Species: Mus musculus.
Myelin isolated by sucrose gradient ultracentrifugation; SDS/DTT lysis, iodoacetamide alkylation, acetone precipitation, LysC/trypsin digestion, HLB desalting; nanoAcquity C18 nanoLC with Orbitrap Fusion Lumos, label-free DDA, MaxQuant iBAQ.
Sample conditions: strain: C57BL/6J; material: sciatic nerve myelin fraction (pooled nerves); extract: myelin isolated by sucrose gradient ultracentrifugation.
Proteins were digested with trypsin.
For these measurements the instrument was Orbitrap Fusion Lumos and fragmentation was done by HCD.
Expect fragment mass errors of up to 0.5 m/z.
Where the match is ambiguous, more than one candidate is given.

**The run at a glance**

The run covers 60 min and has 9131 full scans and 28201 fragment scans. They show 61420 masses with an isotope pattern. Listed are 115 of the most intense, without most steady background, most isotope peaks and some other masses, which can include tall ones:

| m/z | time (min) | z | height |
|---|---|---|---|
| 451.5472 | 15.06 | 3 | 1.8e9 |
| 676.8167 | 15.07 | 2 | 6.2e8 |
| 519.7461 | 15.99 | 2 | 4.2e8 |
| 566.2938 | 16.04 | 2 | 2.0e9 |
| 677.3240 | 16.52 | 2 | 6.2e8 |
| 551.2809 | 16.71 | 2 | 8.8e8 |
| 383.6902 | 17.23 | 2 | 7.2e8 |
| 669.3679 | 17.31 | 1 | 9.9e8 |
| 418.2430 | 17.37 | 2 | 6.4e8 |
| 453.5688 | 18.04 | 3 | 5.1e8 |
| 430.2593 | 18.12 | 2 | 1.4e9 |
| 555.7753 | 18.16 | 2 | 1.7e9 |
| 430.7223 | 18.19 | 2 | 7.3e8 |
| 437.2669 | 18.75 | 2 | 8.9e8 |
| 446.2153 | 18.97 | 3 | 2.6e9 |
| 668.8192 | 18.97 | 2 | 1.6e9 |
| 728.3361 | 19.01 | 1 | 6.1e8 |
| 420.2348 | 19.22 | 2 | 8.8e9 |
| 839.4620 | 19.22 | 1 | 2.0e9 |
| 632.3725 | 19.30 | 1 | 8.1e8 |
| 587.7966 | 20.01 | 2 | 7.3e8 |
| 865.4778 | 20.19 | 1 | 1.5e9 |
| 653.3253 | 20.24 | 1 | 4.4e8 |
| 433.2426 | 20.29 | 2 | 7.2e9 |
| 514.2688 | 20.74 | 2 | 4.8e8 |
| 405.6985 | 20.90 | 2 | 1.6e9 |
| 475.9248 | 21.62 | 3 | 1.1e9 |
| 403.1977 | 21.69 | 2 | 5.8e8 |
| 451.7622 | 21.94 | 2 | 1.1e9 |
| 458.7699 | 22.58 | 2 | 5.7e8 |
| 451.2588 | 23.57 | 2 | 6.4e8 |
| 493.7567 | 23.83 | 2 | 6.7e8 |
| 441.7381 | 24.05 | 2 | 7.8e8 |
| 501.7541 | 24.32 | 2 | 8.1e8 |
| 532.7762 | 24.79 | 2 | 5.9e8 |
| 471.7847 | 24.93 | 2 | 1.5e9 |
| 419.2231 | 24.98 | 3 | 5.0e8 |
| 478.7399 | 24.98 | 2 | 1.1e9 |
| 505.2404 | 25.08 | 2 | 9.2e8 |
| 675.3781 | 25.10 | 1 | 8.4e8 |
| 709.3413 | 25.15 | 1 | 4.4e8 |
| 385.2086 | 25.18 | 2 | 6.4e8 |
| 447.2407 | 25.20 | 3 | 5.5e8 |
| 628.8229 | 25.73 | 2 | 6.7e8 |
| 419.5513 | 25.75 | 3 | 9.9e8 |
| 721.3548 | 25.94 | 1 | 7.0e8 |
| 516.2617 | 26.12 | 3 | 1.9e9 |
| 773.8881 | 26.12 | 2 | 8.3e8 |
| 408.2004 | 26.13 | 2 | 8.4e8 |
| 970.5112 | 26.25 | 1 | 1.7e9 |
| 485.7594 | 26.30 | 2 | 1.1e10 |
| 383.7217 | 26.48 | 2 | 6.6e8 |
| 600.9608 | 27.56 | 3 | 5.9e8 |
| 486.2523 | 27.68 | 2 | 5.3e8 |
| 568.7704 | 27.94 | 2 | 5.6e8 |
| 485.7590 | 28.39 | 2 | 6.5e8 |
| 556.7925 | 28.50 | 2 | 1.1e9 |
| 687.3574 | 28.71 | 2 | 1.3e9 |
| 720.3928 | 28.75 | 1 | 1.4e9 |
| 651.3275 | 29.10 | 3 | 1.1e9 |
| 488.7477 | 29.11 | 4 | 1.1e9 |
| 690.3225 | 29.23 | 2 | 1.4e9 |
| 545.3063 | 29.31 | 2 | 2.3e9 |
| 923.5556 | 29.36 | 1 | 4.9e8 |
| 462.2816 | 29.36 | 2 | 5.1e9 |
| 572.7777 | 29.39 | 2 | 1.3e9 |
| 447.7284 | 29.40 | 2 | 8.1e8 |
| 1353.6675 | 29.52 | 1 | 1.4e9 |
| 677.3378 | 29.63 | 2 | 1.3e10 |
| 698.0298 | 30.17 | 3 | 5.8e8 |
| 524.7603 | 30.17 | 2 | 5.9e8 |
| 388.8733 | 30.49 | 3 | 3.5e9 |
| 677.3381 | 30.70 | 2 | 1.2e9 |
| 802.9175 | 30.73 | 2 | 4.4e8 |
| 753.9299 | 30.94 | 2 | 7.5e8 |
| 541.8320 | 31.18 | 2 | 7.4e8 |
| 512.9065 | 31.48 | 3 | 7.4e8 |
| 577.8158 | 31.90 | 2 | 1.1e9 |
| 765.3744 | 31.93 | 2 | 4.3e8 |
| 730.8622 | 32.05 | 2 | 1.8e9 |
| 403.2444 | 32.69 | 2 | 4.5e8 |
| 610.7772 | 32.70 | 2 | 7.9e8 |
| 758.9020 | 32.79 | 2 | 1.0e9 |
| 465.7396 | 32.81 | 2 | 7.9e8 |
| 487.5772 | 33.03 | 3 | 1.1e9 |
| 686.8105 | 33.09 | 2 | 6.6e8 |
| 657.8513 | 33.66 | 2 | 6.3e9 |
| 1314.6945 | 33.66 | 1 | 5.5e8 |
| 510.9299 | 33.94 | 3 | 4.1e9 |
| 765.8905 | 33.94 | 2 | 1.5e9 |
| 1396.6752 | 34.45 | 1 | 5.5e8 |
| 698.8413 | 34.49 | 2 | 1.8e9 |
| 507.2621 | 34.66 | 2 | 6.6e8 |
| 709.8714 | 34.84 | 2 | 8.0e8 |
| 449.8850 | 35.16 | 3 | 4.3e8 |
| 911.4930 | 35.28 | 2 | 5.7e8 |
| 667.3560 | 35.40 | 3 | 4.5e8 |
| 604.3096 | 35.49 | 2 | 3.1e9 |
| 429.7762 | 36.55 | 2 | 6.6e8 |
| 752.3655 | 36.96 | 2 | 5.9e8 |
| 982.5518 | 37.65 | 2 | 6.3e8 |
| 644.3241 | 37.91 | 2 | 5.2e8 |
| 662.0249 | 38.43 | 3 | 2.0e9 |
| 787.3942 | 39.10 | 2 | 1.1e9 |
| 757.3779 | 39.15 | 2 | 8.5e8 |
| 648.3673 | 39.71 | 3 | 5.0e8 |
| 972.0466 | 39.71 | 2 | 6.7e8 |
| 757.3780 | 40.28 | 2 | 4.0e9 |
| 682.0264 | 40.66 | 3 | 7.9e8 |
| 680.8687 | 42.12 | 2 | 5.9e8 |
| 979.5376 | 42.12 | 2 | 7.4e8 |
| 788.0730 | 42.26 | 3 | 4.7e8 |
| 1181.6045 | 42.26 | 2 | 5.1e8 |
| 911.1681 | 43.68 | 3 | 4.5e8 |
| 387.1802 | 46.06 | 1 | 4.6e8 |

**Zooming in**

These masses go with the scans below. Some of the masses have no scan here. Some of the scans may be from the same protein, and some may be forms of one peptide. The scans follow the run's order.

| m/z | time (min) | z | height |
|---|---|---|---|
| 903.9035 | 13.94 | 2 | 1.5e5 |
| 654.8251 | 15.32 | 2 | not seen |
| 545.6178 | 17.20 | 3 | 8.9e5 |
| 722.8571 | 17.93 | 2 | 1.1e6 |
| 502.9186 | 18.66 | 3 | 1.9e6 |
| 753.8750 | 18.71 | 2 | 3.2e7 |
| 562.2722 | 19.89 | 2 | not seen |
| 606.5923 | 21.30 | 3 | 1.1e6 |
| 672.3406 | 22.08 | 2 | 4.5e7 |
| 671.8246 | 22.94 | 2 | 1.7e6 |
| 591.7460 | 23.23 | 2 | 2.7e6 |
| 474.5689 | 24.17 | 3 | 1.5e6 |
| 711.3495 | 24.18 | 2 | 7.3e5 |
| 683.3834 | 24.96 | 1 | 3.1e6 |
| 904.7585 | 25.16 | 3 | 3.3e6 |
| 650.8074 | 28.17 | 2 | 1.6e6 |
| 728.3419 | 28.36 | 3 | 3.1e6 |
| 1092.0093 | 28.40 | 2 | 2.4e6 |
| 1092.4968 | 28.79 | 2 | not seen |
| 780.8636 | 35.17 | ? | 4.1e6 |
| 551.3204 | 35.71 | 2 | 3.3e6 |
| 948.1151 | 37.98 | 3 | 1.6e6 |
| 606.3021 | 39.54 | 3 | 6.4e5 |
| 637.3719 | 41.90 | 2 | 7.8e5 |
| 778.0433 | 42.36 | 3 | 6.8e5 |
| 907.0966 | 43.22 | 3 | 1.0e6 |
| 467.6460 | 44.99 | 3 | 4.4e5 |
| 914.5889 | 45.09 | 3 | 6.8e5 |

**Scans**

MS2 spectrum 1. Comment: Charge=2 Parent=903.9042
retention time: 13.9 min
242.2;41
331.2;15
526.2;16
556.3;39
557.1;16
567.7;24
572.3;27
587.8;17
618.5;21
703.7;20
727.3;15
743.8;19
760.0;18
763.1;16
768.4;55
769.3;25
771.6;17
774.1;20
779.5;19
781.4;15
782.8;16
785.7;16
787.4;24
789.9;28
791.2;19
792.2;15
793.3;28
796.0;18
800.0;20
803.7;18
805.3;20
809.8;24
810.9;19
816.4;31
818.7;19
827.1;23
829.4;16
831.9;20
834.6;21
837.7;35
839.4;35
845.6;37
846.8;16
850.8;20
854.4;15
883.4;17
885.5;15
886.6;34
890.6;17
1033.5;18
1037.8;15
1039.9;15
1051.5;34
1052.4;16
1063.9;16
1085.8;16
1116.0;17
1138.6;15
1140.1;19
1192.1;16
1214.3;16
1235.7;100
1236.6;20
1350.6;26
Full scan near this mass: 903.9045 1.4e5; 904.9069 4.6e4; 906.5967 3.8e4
Sequences that fit:
- LQSQDPSPAN[+0.9840]GSSSESSK [0.75]
- other [0.25]
From: Proton-coupled amino acid transporter 2 (Slc36a2, Q8BHK3), if the peptide is right
Assigned peaks: y8 at 768.4, y9 at 883.4, y11 at 1051.5, y12 at 1138.6, y13 at 1235.7, y13^2+ at 618.5, y14 at 1350.6, b2 at 242.2, b5 at 572.3, y8 M+1 at 769.3, y11 M+1 at 1052.4, y13 M+1 at 1236.6

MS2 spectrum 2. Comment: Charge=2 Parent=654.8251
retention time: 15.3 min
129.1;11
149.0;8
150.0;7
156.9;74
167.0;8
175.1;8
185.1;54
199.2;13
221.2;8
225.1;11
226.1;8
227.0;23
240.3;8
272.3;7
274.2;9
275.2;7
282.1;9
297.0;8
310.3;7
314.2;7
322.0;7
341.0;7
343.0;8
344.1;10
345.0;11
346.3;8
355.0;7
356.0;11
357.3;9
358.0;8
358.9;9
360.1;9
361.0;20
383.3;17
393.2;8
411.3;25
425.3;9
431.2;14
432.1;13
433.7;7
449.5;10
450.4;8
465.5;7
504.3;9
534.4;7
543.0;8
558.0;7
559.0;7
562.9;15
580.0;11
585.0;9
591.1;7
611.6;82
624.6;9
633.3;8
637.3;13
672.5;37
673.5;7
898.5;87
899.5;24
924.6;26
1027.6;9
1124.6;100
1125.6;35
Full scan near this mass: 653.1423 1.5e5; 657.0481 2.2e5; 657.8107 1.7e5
Sequences that fit:
- SPPEPEPAGTAQK [0.99]
From: Breast carcinoma-amplified sequence 1 homolog (Bcas1, Q80YN3)
Assigned peaks: y2 at 275.2, y3 at 346.3, y5 at 504.3, y7 at 672.5, y9 at 898.5, y10 at 1027.6, y11 at 1124.6, y11^2+ at 562.9, y12^2+ at 611.6, b2 at 185.1, b3 at 282.1, b4 at 411.3, b6 at 637.3, y1-H2O at 129.1, b2-H2O at 167.0, b4-H2O at 393.2, a2 at 156.9, a4 at 383.3, y7 M+1 at 673.5, y9 M+1 at 899.5, y11 M+1 at 1125.6

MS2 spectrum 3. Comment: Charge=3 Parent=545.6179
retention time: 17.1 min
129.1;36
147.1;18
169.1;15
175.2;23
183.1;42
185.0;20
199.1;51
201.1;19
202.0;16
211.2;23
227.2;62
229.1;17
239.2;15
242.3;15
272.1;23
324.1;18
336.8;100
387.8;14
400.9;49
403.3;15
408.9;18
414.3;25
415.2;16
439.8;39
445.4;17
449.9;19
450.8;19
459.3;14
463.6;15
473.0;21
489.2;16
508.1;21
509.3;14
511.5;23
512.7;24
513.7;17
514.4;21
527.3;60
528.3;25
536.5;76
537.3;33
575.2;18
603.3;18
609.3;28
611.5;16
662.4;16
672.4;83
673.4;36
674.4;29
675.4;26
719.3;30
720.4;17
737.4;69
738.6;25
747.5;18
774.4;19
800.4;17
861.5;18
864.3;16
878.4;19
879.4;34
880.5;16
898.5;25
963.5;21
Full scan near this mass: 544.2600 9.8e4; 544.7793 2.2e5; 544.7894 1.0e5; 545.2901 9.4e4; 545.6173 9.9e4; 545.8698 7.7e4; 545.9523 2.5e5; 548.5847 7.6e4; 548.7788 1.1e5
Relative to scan 2, the neutral mass is about 326.20 Da heavier. Shared peaks include scan 2's y7, y9 and y12^2+. Moved by the same mass: that scan's b4 to 737.4 (b7 here), b6 to 963.5 (b9 here).
Sequences that fit:
- KTPSPPEPEPAGTAQK [0.99]
From: Breast carcinoma-amplified sequence 1 homolog (Bcas1, Q80YN3)
Assigned peaks: y1 at 147.1, y6 at 575.2, y7 at 672.4, y7^2+ at 336.8, y9 at 898.5, y9^2+ at 449.9, y10^2+ at 514.4, y12^2+ at 611.5, b4 at 414.3, b7 at 737.4, b9 at 963.5, y1-H2O at 129.1, b8-H2O^2+ at 408.9, y7 M+1 at 673.4, b7 M+1 at 738.6

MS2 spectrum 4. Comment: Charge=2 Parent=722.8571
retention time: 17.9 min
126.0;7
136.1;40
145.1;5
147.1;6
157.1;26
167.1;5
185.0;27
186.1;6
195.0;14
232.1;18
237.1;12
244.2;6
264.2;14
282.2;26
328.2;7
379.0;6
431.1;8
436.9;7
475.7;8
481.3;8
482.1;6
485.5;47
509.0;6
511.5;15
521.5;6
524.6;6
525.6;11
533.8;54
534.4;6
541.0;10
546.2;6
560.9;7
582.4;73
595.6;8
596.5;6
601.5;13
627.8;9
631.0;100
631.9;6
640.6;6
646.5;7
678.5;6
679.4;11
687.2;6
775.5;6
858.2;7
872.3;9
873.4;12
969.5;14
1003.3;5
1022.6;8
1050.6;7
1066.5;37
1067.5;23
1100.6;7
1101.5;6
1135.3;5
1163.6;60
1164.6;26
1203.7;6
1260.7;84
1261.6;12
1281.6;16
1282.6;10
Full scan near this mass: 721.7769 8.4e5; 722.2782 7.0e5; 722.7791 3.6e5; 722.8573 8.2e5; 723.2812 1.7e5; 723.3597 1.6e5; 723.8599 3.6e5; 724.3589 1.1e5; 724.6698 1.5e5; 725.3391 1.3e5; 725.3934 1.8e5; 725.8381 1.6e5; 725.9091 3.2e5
Sequences that fit:
- SPPPPPPEPTSEGR [0.99]
From: Breast carcinoma-amplified sequence 1 homolog (Bcas1, Q80YN3)
Assigned peaks: y2 at 232.1, y8 at 872.3, y8^2+ at 436.9, y9 at 969.5, y9^2+ at 485.5, y10 at 1066.5, y10^2+ at 533.8, y11 at 1163.6, y11^2+ at 582.4, y12 at 1260.7, y12^2+ at 631.0, y13^2+ at 679.4, b2 at 185.0, b3 at 282.2, y4-NH3 at 431.1, b2-H2O at 167.1, b3-H2O at 264.2, a2 or y1-H2O at 157.1, y10 M+1 at 1067.5, y11 M+1 at 1164.6, y12 M+1 at 1261.6

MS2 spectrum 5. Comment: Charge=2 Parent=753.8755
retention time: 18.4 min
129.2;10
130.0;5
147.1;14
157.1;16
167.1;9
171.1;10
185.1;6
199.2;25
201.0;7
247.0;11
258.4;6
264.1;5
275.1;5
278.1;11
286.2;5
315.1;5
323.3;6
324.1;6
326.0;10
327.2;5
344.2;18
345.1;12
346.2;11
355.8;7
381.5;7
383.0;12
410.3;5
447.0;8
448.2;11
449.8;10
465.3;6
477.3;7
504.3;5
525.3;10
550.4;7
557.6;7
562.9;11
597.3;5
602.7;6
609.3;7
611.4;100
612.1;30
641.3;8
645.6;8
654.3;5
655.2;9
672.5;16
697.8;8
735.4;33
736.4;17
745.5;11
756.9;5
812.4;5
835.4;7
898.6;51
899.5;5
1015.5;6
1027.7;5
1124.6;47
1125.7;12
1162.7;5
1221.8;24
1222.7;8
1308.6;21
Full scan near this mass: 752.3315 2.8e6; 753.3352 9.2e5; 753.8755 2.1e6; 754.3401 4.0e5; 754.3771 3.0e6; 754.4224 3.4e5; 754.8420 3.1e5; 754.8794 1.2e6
Compared with scan 3, the neutral mass is about 128.10 Da lighter. Recurring here: scan 3's y1, y7, y9, y9^2+ and y12^2+. Moved by the same mass: scan 3's b4 to 286.2 (b3 here), b7 to 609.3 (b6 here), b9 to 835.4 (b8 here).
Sequences that fit:
- TPSPPEPEPAGTAQK [0.99]
From: Breast carcinoma-amplified sequence 1 homolog (Bcas1, Q80YN3)
Assigned peaks: y1 at 147.1, y2 at 275.1, y5 at 504.3, y7 at 672.5, y9 at 898.6, y9^2+ at 449.8, y10 at 1027.7, y11 at 1124.6, y11^2+ at 562.9, y12 at 1221.8, y12^2+ at 611.4, y13 at 1308.6, y13^2+ at 655.2, b2 at 199.2, b3 at 286.2, b4 at 383.0, b6 at 609.3, b8 at 835.4, y1-H2O at 129.2, y7-H2O at 654.3, a2 at 171.1, y9 M+1 at 899.5, y11 M+1 at 1125.7, y12 M+1 at 1222.7

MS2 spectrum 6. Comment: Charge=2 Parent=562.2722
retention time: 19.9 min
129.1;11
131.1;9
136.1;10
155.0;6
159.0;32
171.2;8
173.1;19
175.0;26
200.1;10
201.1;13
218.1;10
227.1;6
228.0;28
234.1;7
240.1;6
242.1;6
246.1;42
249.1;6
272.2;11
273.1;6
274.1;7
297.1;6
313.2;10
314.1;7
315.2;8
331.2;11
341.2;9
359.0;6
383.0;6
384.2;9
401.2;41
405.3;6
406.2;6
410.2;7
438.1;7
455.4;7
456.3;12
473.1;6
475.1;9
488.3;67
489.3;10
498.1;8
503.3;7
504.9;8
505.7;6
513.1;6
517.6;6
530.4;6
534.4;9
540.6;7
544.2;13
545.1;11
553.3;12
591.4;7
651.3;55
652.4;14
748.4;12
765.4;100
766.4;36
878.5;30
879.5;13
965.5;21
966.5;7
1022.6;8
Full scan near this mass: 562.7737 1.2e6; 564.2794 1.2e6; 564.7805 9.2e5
Sequences that fit:
- TGSLNYSPER [0.99]
From: Sodium channel protein type 7 subunit alpha (Scn7a, B1AYL1)
Assigned peaks: y1 at 175.0, y3 at 401.2, y4 at 488.3, y5 at 651.3, y6 at 765.4, y7 at 878.5, y8 at 965.5, y9 at 1022.6, b2 at 159.0, b3 at 246.1, y3-NH3 at 384.2, y6-NH3 at 748.4, b3-H2O at 228.0, b4-H2O at 341.2, b5-H2O at 455.4, a2 at 131.1, a3 at 218.1, a4 at 331.2, precursor-H2O^2+ at 553.3, imm Y at 136.1, y4 M+1 at 489.3, y5 M+1 at 652.4, y6 M+1 at 766.4, y7 M+1 at 879.5, y8 M+1 at 966.5

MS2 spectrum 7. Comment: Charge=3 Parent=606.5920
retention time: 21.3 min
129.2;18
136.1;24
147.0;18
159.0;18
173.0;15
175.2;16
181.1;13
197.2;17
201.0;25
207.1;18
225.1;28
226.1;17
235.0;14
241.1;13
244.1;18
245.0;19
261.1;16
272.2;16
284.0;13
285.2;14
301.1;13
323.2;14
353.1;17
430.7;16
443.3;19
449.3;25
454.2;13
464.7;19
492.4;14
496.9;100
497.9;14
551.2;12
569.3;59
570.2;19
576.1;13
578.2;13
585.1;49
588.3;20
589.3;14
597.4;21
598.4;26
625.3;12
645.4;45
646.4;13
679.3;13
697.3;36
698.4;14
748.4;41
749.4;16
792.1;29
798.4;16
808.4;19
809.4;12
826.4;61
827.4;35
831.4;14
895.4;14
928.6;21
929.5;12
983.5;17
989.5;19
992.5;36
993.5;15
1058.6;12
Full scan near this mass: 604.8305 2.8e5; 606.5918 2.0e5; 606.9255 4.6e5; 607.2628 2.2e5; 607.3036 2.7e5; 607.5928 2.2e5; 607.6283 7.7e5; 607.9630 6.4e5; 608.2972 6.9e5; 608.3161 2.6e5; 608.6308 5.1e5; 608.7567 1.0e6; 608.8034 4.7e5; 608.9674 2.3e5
Sequences that fit:
- HSQTDQEPM[+15.9949]CPVGMNK [0.99]
From: Collagen alpha-2(IV) chain (Col4a2, P08122)
Assigned peaks: y1 at 147.0, y2 at 261.1, y4 at 449.3, y6 at 645.4, y7 at 748.4, y8 at 895.4, y9 at 992.5, y9^2+ at 496.9, y11^2+ at 625.3, b2 at 225.1, b3 at 353.1, b4 at 454.2, b5 at 569.3, b5^2+ at 285.2, b6 at 697.3, b7 at 826.4, y1-H2O at 129.2, b2-H2O at 207.1, b5-H2O at 551.2, b6-H2O at 679.3, b5 M+1 at 570.2, y6 M+1 at 646.4, b6 M+1 at 698.4, y7 M+1 at 749.4, b7 M+1 at 827.4, y9 M+1 at 993.5

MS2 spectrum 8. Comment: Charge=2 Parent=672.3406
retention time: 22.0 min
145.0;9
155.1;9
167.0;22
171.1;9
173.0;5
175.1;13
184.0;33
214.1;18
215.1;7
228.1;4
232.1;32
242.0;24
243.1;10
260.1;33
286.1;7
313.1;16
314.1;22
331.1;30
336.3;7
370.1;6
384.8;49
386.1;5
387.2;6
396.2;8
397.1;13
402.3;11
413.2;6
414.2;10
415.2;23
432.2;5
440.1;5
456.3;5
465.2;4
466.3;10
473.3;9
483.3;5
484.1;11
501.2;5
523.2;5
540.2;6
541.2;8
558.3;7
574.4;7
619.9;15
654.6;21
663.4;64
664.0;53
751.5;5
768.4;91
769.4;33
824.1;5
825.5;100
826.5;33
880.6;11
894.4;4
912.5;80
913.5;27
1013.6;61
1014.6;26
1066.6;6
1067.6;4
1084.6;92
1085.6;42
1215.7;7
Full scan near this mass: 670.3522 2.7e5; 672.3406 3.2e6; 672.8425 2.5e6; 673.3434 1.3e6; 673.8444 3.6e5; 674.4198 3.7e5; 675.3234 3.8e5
Sequences that fit:
- QMATSGPPTAGGLR [0.98]
From: Small VCP/p97-interacting protein (Svip, Q3UZP4)
Assigned peaks: y1 at 175.1, y4 at 402.3, y5 at 473.3, y6 at 574.4, y7^2+ at 336.3, y8 at 768.4, y8^2+ at 384.8, y9 at 825.5, y9^2+ at 413.2, y10 at 912.5, y11 at 1013.6, y12 at 1084.6, y13 at 1215.7, b2 at 260.1, b3 at 331.1, b4 at 432.2, y5-NH3 at 456.3, y8-NH3 at 751.5, y10-H2O at 894.4, y12-H2O at 1066.6, b2-H2O at 242.0, b3-H2O at 313.1, b3-NH3 at 314.1, b4-H2O at 414.2, b4-NH3 at 415.2, b5-H2O at 501.2, b6-H2O at 558.3, a2 at 232.1, precursor-H2O^2+ at 663.4, y8 M+1 at 769.4, y9 M+1 at 826.5, y10 M+1 at 913.5, y11 M+1 at 1014.6, y12 M+1 at 1085.6

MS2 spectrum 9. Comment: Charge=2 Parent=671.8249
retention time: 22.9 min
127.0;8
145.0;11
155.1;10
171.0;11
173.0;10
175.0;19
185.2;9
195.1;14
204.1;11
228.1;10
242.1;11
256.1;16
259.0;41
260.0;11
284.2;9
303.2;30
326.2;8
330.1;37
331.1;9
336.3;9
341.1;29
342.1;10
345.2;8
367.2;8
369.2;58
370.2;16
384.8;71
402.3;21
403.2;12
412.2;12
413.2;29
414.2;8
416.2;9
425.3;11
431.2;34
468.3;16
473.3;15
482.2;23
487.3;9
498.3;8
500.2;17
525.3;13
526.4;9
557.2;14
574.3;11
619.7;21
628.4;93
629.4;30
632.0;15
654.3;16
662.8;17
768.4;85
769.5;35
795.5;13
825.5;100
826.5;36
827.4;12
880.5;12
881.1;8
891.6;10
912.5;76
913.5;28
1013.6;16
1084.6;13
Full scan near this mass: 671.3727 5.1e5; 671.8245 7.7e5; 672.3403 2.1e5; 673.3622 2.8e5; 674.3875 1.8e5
Relative to scan 8, the neutral mass is about 1.03 Da lighter. Shared peaks include scan 8's y6, y7^2+, y8, y8^2+, y9, y10, y11 and y12.
Sequences that fit:
- [-17.0265]-QM[+15.9949]ATSGPPTAGGLR [0.99]
From: Small VCP/p97-interacting protein (Svip, Q3UZP4)
Assigned peaks: y1 at 175.0, y3 at 345.2, y4 at 402.3, y5 at 473.3, y6 at 574.3, y7^2+ at 336.3, y8 at 768.4, y8^2+ at 384.8, y9 at 825.5, y10 at 912.5, y11 at 1013.6, y12 at 1084.6, b2 at 259.0, b3 at 330.1, b4 at 431.2, y11-H2O^2+ at 498.3, b2-NH3 at 242.1, b4-H2O at 413.2, b5-H2O at 500.2, b6-H2O at 557.2, y7-NH3 or b7-H2O at 654.3, precursor-H2O^2+ at 662.8, y8 M+1 at 769.5, y9 M+1 at 826.5, y10 M+1 at 913.5

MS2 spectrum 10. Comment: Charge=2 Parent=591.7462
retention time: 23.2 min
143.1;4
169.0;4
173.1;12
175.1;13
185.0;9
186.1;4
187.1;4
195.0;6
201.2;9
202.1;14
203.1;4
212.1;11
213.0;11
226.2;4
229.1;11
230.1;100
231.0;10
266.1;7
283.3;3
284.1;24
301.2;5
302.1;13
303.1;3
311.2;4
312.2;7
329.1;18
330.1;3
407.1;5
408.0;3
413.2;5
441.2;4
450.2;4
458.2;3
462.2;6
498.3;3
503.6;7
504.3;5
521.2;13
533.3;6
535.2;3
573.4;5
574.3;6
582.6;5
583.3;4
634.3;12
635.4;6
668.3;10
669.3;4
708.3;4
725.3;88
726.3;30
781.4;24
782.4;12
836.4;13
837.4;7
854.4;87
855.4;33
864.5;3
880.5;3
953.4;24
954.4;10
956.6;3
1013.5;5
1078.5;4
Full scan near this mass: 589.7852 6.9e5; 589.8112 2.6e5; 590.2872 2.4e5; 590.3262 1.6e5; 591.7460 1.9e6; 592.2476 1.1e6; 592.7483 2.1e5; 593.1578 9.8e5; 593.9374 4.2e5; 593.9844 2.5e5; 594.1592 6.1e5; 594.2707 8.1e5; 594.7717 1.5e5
Sequences that fit:
- DNVEGFNCER [0.99]
From: Laminin subunit gamma-1 (Lamc1, P02468)
Assigned peaks: y1 at 175.1, y3 at 407.1, y4 at 521.2, y5 at 668.3, y6 at 725.3, y7 at 854.4, y8 at 953.4, b2 at 230.1, b3 at 329.1, b4 at 458.2, y4-NH3 at 504.3, y6-NH3 at 708.3, y7-H2O at 836.4, b2-H2O at 212.1, b3-H2O at 311.2, b3-NH3 at 312.2, b4-NH3 at 441.2, b5-NH3 at 498.3, a2 at 202.1, a3 at 301.2, a6 at 634.3, y5 M+1 at 669.3, y6 M+1 at 726.3, y7 M+1 at 855.4, y8 M+1 at 954.4

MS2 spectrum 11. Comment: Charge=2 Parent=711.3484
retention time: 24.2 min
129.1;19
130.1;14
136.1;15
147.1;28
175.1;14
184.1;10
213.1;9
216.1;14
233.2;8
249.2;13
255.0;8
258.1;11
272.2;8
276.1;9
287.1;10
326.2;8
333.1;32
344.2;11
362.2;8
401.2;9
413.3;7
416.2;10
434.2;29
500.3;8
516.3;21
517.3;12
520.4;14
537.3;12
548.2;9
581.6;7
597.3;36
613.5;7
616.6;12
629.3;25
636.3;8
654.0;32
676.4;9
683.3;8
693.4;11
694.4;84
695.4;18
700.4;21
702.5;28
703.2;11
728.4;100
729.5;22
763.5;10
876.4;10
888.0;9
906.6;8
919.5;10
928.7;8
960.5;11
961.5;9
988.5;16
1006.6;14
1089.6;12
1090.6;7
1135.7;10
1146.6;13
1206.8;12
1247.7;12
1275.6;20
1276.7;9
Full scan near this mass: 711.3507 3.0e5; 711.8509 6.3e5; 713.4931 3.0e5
Sequences that fit:
- DREDLVPYTGEK [0.90]
Assigned peaks: y1 at 147.1, y2 at 276.1, y3 at 333.1, y4 at 434.2, y5 at 597.3, y6 at 694.4, y8 at 906.6, y11^2+ at 654.0, b2 at 272.2, b3 at 401.2, b4 at 516.3, b5 at 629.3, b6 at 728.4, b7^2+ at 413.3, b8 at 988.5, b9 at 1089.6, b10 at 1146.6, b11 at 1275.6, y1-H2O at 129.1, y6-H2O at 676.4, b2-NH3 at 255.0, a6 at 700.4, precursor-H2O^2+ at 702.5, imm Y at 136.1, y6 M+1 at 695.4, b6 M+1 at 729.5, b9 M+1 at 1090.6, b11 M+1 at 1276.7

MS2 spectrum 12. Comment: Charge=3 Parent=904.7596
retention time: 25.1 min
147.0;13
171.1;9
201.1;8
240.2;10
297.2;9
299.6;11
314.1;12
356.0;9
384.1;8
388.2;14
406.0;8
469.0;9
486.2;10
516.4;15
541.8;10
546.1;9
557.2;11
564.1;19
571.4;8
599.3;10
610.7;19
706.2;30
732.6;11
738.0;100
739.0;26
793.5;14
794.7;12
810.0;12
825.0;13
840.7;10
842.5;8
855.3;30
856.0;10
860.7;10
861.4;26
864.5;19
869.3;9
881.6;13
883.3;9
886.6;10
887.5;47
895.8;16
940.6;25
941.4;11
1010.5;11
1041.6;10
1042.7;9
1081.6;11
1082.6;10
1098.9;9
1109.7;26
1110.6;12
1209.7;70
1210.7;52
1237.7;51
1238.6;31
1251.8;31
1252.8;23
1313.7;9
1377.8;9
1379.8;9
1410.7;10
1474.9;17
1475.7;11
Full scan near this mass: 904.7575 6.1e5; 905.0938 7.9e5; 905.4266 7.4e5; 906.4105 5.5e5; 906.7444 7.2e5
Sequences that fit:
- QEVREPAPCVQPPTVEANAM[+15.9949]Q[+0.9840]TGDK [0.40]
- QEVREPAPCVQPPTVEAN[+0.9840]AM[+15.9949]QTGDK [0.25]
- other [0.35]
Same sequence; the site is what is uncertain.
From: Breast carcinoma-amplified sequence 1 homolog (Bcas1, Q80YN3), if the peptide is right
Assigned peaks for the leading candidate: y1 at 147.0, y14^2+ at 738.0, b7^2+ at 406.0, b9 at 1010.5, b10 at 1109.7, b11 at 1237.7, b2-H2O at 240.2, a11 at 1209.7, b7-NH3 or y15-H2O^2+ at 793.5, y10 or a10 at 1081.6, b10 M+1 at 1110.6, b11 M+1 at 1238.6

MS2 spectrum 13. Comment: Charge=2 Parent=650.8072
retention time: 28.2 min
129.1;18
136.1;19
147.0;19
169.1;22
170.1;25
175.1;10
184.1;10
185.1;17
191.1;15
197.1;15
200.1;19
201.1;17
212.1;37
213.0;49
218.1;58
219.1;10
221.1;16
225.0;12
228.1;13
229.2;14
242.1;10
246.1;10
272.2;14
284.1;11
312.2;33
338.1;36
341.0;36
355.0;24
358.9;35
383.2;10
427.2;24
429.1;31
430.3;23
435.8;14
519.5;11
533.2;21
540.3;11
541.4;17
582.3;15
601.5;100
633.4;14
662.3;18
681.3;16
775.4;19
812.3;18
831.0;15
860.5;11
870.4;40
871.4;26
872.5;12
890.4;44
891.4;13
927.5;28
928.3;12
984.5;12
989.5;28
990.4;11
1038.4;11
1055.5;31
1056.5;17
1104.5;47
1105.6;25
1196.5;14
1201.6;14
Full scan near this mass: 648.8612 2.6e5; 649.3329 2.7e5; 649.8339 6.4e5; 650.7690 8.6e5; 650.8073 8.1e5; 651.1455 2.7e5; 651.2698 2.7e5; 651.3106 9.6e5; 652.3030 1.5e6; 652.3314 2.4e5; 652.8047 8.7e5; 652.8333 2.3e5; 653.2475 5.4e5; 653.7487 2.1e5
Sequences that fit:
- VPDVDLECPDAK [0.99]
From: AHNAK nucleoprotein (Ahnak, E9Q616)
Assigned peaks: y1 at 147.0, y2 at 218.1, y4 at 430.3, y5 at 533.2, y6 at 662.3, y7 at 775.4, y8 at 890.4, y9 at 989.5, y10 at 1104.5, y11 at 1201.6, y11^2+ at 601.5, b2 at 197.1, b3 at 312.2, y1-H2O at 129.1, y2-H2O at 200.1, a2 at 169.1, a3 at 284.1, a4 at 383.2, y8 M+1 at 891.4, y9 M+1 at 990.4, y10 M+1 at 1105.6

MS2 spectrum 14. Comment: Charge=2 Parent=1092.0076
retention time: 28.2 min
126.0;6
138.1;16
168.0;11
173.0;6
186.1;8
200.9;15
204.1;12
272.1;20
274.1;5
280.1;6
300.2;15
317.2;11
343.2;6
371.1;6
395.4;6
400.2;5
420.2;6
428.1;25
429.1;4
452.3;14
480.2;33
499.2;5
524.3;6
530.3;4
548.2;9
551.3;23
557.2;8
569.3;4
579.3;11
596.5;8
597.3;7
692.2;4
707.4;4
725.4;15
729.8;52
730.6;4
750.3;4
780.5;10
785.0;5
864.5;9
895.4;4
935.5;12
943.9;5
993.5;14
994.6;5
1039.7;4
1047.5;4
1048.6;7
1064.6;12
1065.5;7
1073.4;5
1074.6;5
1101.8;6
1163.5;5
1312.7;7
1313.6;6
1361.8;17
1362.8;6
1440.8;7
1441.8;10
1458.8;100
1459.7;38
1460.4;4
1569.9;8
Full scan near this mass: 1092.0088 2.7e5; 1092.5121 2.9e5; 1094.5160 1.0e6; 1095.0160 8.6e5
Sequences that fit:
- EPAPCVQPPTVEANAMQTGDK [0.98]
From: Breast carcinoma-amplified sequence 1 homolog (Bcas1, Q80YN3)
Assigned peaks: y4 at 420.2, y5 at 548.2, y7 at 750.3, y8 at 864.5, y9 at 935.5, y10 at 1064.6, y11 at 1163.5, y13 at 1361.8, y14 at 1458.8, y14^2+ at 729.8, b4 at 395.4, b7 at 725.4, y5-H2O at 530.3, y10-NH3 at 1047.5, y14-H2O at 1440.8, y14-NH3 at 1441.8, y15-NH3 at 1569.9, b3-H2O at 280.1, b5-H2O at 480.2, b6-H2O at 579.3, b7-H2O at 707.4, b11-H2O at 1101.8, a6 at 569.3, y10 M+1 at 1065.5, y13 M+1 at 1362.8, y14 M+1 at 1459.7

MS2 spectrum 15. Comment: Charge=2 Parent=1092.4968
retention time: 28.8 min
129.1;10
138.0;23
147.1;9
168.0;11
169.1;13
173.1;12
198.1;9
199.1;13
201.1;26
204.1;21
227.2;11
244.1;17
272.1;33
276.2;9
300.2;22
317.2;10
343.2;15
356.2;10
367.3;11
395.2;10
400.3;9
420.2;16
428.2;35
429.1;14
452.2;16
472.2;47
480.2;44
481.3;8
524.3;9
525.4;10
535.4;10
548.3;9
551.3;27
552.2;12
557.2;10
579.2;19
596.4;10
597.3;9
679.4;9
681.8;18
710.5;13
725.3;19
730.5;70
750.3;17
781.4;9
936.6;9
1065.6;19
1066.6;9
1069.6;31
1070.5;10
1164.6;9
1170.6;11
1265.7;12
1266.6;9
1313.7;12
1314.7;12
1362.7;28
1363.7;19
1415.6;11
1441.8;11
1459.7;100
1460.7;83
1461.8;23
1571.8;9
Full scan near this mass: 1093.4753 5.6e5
Compared with scan 14, the neutral mass is about 0.98 Da heavier. The peaks in common include scan 14's b4, b7, y4, y5 and y7.
Sequences that fit:
- EPAPCVQPPTVEAN[+0.9840]AMQTGDK [0.95]
From: Breast carcinoma-amplified sequence 1 homolog (Bcas1, Q80YN3)
Assigned peaks: y1 at 147.1, y4 at 420.2, y5 at 548.3, y6 at 679.4, y7 at 750.3, y10 at 1065.6, y11 at 1164.6, y12 at 1265.7, y13 at 1362.7, y13^2+ at 681.8, y14 at 1459.7, y14^2+ at 730.5, b2 at 227.2, b4 at 395.2, b6 at 597.3, b7 at 725.3, y1-H2O at 129.1, y2-H2O at 244.1, b5-H2O at 480.2, b6-H2O at 579.2, a2 at 199.1, a4 at 367.3, b5-H2O M+1 at 481.3, y10 M+1 at 1066.6, y12 M+1 at 1266.6, y13 M+1 at 1363.7, y14 M+1 at 1460.7

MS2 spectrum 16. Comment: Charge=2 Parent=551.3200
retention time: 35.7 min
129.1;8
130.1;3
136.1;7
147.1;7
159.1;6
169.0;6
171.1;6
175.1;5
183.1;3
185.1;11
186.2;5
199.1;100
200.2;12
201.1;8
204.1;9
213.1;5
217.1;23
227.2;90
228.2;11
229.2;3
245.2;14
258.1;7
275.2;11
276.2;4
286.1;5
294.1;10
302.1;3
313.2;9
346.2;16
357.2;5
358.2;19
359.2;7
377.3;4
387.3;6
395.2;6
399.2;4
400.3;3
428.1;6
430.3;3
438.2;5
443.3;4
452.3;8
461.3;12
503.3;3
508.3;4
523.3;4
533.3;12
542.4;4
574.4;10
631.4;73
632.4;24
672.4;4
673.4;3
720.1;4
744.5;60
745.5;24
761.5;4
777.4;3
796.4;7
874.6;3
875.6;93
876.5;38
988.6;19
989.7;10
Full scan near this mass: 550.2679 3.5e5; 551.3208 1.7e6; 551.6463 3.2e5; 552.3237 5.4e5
Sequences that fit:
- ILMLGLDAAGK [0.99]
From: ADP-ribosylation factor 6 (Arf6, P62331)
Assigned peaks: y1 at 147.1, y2 at 204.1, y3 at 275.2, y4 at 346.2, y5 at 461.3, y6 at 574.4, y7 at 631.4, y8 at 744.5, y9 at 875.6, y9^2+ at 438.2, y10 at 988.6, b2 at 227.2, b3 at 358.2, y1-H2O at 129.1, a2 at 199.1, precursor-H2O^2+ at 542.4, y7 M+1 at 632.4, y8 M+1 at 745.5, y9 M+1 at 876.5, y10 M+1 at 989.7

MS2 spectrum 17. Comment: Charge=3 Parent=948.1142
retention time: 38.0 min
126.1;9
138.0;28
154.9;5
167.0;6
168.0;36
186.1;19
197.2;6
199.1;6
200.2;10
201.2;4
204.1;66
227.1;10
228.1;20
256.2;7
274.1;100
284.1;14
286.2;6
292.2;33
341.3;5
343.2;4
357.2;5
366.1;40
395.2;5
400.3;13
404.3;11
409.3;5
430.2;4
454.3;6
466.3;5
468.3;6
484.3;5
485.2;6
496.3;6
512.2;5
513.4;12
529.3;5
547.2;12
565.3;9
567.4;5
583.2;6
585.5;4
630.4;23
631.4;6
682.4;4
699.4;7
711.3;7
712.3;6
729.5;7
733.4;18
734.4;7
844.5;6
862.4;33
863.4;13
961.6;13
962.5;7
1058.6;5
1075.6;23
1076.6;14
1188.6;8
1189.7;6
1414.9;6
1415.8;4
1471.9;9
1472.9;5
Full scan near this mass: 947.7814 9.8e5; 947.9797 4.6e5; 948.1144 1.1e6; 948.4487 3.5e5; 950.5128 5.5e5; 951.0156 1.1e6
Sequences that fit:
- GDINIEGPSMNIEGPELNVECPEGSLK at M+1 [0.95]
From: AHNAK nucleoprotein (Ahnak, E9Q616)
Assigned peaks: y4 at 404.3, y6 at 630.4, y7 at 733.4, y8 at 862.4, y9 at 961.6, y10 at 1075.6, y11 at 1188.6, y13 at 1414.9, y14 at 1471.9, b3 at 286.2, b4 at 400.3, b5 at 513.4, b7 at 699.4, y8-H2O at 844.5, y10-NH3 at 1058.6, b5-NH3 at 496.3, b7-NH3 at 682.4, y6 M+1 at 631.4, y7 M+1 at 734.4, y8 M+1 at 863.4, y9 M+1 at 962.5, y10 M+1 at 1076.6, y11 M+1 at 1189.7, y13 M+1 at 1415.8, y14 M+1 at 1472.9

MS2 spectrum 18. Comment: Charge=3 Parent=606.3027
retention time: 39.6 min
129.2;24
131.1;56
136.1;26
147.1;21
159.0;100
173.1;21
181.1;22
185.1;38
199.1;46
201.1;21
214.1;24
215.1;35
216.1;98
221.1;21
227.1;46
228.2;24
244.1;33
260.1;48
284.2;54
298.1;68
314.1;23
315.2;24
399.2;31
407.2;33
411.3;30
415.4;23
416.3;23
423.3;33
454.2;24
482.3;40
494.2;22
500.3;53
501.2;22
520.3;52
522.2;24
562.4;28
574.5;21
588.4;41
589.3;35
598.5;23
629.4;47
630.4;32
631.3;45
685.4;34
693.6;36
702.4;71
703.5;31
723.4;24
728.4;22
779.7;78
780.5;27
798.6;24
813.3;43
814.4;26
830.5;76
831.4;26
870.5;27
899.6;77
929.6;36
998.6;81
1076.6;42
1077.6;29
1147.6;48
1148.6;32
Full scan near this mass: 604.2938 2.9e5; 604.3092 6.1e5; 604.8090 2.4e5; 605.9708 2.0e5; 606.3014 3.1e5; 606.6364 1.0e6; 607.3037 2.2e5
Sequences that fit:
- SATPEALAFVQAMTDHK [0.99]
From: Choline O-acetyltransferase (Chat, Q03059)
Assigned peaks: y1 at 147.1, y2 at 284.2, y3 at 399.2, y4 at 500.3, y5 at 631.3, y6 at 702.4, y7 at 830.5, y8 at 929.6, y9 at 1076.6, y10 at 1147.6, y10^2+ at 574.5, y14^2+ at 779.7, y14^3+ at 520.3, b2 at 159.0, b3 at 260.1, b10^2+ at 494.2, y1-H2O at 129.2, b8-H2O at 723.4, b9-H2O at 870.5, a2 at 131.1, y4 M+1 at 501.2, y6 M+1 at 703.5, y7 M+1 at 831.4, y9 M+1 at 1077.6, y10 M+1 at 1148.6

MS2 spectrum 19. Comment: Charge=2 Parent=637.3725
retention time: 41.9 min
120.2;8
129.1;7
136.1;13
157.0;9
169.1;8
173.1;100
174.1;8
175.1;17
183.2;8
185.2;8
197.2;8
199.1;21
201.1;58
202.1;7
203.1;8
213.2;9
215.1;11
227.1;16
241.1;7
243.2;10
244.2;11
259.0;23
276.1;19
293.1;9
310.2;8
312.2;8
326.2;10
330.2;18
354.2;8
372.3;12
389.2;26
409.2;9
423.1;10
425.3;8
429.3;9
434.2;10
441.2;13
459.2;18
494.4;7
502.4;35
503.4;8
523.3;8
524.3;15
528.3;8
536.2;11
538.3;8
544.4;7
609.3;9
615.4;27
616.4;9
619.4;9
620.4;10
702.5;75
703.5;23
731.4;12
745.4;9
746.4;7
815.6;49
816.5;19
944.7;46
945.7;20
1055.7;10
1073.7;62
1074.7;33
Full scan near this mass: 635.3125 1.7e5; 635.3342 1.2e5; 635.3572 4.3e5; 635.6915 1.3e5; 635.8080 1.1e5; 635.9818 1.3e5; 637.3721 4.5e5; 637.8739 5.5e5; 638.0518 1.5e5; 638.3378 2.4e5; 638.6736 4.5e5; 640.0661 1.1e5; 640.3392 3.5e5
Sequences that fit:
- SLEELSLLLTR [0.99]
From: Pleckstrin homology domain-containing family A member 7 (Plekha7, A0A1L1SQ79)
Assigned peaks: y1 at 175.1, y2 at 276.1, y3 at 389.2, y4 at 502.4, y5 at 615.4, y6 at 702.5, y7 at 815.6, y8 at 944.7, y9 at 1073.7, b2 at 201.1, b3 at 330.2, b4 at 459.2, y3-NH3 at 372.3, y9-H2O at 1055.7, b2-H2O at 183.2, b3-H2O at 312.2, b4-H2O at 441.2, a2 at 173.1, a5 at 544.4, y4 M+1 at 503.4, y5 M+1 at 616.4, y6 M+1 at 703.5, y7 M+1 at 816.5, y8 M+1 at 945.7, y9 M+1 at 1074.7

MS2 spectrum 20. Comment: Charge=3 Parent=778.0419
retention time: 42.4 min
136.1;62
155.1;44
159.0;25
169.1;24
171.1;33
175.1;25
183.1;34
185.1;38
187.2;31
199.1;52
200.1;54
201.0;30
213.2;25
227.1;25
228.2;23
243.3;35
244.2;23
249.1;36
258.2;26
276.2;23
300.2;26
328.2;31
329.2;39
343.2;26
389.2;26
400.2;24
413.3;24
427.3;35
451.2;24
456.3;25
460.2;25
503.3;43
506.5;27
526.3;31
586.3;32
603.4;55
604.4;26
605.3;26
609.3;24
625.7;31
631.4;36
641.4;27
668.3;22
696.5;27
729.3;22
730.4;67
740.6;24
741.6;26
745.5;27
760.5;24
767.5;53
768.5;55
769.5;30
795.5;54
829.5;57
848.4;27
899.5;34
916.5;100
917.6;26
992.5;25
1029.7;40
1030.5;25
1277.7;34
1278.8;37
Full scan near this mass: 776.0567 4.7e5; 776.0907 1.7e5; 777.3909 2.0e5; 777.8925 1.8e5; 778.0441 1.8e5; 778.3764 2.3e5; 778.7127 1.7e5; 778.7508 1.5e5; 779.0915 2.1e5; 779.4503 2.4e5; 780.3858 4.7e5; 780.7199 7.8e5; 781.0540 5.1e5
Sequences that fit:
- AQEACGPLEMDSALSVVQNLEK [0.99]
From: Talin-1 (Tln1, P26039)
Assigned peaks: y2 at 276.2, y3 at 389.2, y4 at 503.3, y5 at 631.4, y6 at 730.4, y7 at 829.5, y8 at 916.5, y9 at 1029.7, b2 at 200.1, b3 at 329.2, b4 at 400.2, b9 at 899.5, y2-H2O at 258.2, b2-NH3 at 183.1, y8 M+1 at 917.6

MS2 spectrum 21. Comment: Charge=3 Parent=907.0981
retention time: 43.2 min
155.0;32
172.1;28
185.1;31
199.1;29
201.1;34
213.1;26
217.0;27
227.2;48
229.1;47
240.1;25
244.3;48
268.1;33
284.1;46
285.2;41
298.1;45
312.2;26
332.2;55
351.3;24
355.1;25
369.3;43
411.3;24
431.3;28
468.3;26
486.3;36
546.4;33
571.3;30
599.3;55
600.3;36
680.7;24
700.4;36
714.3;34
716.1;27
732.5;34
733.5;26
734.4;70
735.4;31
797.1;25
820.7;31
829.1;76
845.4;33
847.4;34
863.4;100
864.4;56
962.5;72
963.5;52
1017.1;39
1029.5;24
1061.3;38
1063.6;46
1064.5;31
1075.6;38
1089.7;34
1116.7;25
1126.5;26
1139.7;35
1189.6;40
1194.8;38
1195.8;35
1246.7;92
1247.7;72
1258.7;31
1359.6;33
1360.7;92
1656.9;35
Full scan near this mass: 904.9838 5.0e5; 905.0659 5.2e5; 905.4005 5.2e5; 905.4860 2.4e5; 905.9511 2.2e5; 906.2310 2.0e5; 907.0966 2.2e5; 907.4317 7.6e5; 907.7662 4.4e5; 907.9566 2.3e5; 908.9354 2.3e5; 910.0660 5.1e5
Sequences that fit:
- ICDPGLTSFEPEALGNLVEGMDFHK [0.99]
From: Calcium/calmodulin-dependent protein kinase type II subunit gamma (Camk2g, Q923T9)
Assigned peaks: y2 at 284.1, y3 at 431.3, y4 at 546.4, y6 at 734.4, y7 at 863.4, y8 at 962.5, y9 at 1075.6, y10 at 1189.6, y11 at 1246.7, y12 at 1359.6, y13^2+ at 716.1, y15 at 1656.9, y15^2+ at 829.1, y19^2+ at 1061.3, y22^2+ at 1194.8, y22^3+ at 797.1, b2 at 217.0, b3 at 332.2, b5 at 486.3, b6 at 599.3, b7 at 700.4, b10 at 1063.6, b13 at 1360.7, b2-H2O at 199.1, b4-H2O at 411.3, b5-H2O at 468.3, a6 at 571.3, y12^2+ or b13^2+ at 680.7, y6 M+1 at 735.4, y7 M+1 at 864.4, y8 M+1 at 963.5, b10 M+1 at 1064.5, y11 M+1 at 1247.7

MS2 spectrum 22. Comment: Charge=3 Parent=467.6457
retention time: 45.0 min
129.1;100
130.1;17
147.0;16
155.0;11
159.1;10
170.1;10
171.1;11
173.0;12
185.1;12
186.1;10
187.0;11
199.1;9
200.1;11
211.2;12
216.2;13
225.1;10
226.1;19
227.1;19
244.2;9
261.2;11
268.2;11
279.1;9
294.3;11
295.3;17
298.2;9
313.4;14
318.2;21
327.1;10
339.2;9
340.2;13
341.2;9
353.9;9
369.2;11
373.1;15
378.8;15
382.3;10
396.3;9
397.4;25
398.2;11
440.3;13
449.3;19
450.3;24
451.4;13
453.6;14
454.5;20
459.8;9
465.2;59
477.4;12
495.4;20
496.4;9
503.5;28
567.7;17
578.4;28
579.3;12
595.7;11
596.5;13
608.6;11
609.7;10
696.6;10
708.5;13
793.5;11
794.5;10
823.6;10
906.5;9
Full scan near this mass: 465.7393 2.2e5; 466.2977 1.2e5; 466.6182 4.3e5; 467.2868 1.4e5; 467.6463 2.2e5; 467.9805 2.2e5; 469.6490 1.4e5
Sequences that fit:
- [+210.1984]-GKVLSKIFGNK [0.85]
- other [0.15]
From: ADP-ribosylation factor 6 (Arf6, P62331)
Assigned peaks: y1 at 147.0, y2 at 261.2, y3 at 318.2, y4 at 465.2, y5 at 578.4, y6^2+ at 353.9, y7 at 793.5, y7^2+ at 397.4, y8 at 906.5, y9^2+ at 503.5, y10^2+ at 567.7, b1 at 268.2, b2 at 396.3, b3 at 495.4, b6 at 823.6, y1-H2O at 129.1, b3-H2O at 477.4, b3 M+1 at 496.4, y5 M+1 at 579.3

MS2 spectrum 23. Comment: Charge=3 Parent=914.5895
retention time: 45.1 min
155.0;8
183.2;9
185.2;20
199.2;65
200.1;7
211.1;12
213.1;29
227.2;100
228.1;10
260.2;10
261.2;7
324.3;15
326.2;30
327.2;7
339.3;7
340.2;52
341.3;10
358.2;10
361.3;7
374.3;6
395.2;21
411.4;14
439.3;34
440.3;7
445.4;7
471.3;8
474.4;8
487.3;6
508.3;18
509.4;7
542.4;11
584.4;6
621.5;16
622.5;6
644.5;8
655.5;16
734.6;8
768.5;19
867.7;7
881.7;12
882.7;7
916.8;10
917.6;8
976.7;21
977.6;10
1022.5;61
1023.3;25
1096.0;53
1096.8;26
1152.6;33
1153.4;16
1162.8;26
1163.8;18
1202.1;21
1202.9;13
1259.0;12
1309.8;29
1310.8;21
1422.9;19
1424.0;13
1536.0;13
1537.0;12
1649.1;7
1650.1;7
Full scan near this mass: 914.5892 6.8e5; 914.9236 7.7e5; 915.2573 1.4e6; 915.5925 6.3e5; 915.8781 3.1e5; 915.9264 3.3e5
Sequences that fit:
- ILIVIFPILAILLFWGKFGILTLK [0.99]
From: Leukocyte surface antigen CD47 (Cd47, Q61735)
Assigned peaks: y2 at 260.2, y3 at 361.3, y4 at 474.4, y6 at 644.5, y9 at 976.7, y10 at 1162.8, y11 at 1309.8, y11^2+ at 655.5, y12 at 1422.9, y13 at 1536.0, y14 at 1649.1, y19^2+ at 1096.0, y20^2+ at 1152.6, y21^2+ at 1202.1, b2 at 227.2, b3 at 340.2, b4 at 439.3, a2 at 199.2, a4 at 411.4, a8 at 881.7, y18^2+ or b9 at 1022.5, b4 M+1 at 440.3, y9 M+1 at 977.6, y10 M+1 at 1163.8, y11 M+1 at 1310.8, y12 M+1 at 1424.0, y13 M+1 at 1537.0, y14 M+1 at 1650.1

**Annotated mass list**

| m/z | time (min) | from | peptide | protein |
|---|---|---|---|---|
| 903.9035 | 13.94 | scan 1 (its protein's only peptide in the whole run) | LQSQDPSPAN[+0.9840]GSSSESSK (uncertain) | Slc36a2, if the peptide is right (rests on one peptide) |
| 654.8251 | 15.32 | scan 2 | SPPEPEPAGTAQK | Bcas1 |
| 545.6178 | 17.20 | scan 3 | KTPSPPEPEPAGTAQK | Bcas1 |
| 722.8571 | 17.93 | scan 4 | SPPPPPPEPTSEGR | Bcas1 |
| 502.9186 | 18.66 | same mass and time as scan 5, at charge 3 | TPSPPEPEPAGTAQK | Bcas1 |
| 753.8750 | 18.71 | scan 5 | TPSPPEPEPAGTAQK | Bcas1 |
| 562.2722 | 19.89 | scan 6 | TGSLNYSPER | Scn7a |
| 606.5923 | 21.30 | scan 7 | HSQTDQEPM[+15.9949]CPVGMNK | Col4a2 |
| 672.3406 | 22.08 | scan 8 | QMATSGPPTAGGLR | Svip |
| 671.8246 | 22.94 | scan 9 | [-17.0265]-QM[+15.9949]ATSGPPTAGGLR | Svip |
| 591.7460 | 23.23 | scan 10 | DNVEGFNCER | Lamc1 |
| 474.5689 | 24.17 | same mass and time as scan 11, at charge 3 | DREDLVPYTGEK | - |
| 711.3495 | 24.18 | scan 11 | DREDLVPYTGEK | - |
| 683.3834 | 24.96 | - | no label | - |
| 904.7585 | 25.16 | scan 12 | QEVREPAPCVQPPTVEANAM[+15.9949]Q[+0.9840]TGDK (only a guess) | Bcas1, if the peptide is right |
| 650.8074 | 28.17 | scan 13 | VPDVDLECPDAK | Ahnak |
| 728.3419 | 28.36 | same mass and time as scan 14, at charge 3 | EPAPCVQPPTVEANAMQTGDK | Bcas1 |
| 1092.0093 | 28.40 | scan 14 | EPAPCVQPPTVEANAMQTGDK | Bcas1 |
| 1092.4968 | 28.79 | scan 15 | EPAPCVQPPTVEAN[+0.9840]AMQTGDK | Bcas1 |
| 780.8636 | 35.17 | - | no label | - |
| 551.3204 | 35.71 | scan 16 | ILMLGLDAAGK | Arf6 |
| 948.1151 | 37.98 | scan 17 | GDINIEGPSMNIEGPELNVECPEGSLK at M+1 | Ahnak |
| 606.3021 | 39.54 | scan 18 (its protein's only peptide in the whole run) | SATPEALAFVQAMTDHK | Chat (rests on one peptide) |
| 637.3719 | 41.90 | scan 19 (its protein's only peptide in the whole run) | SLEELSLLLTR | Plekha7 (rests on one peptide) |
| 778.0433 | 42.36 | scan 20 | AQEACGPLEMDSALSVVQNLEK | Tln1 |
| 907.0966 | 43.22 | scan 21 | ICDPGLTSFEPEALGNLVEGMDFHK | Camk2g |
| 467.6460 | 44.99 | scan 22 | [+210.1984]-GKVLSKIFGNK | Arf6 |
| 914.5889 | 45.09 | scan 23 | ILIVIFPILAILLFWGKFGILTLK | Cd47 |

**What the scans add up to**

- Scans 2, 3, 4, 5, 14 and 15: 5 peptides of Breast carcinoma-amplified sequence 1 homolog (Bcas1, Q80YN3). These scans cover residues 390-403, 522-537 and 570-590 of its 633 residues. Scan 12 may belong here too.
- Scans 13 and 17: 2 peptides of AHNAK nucleoprotein (Ahnak, E9Q616). These scans cover residues 1938-1949 and 3229-3255 of its 5656 residues.
- Scans 16 and 22: 2 peptides of ADP-ribosylation factor 6 (Arf6, P62331). These scans cover residues 2-12 and 16-26 of its 175 residues.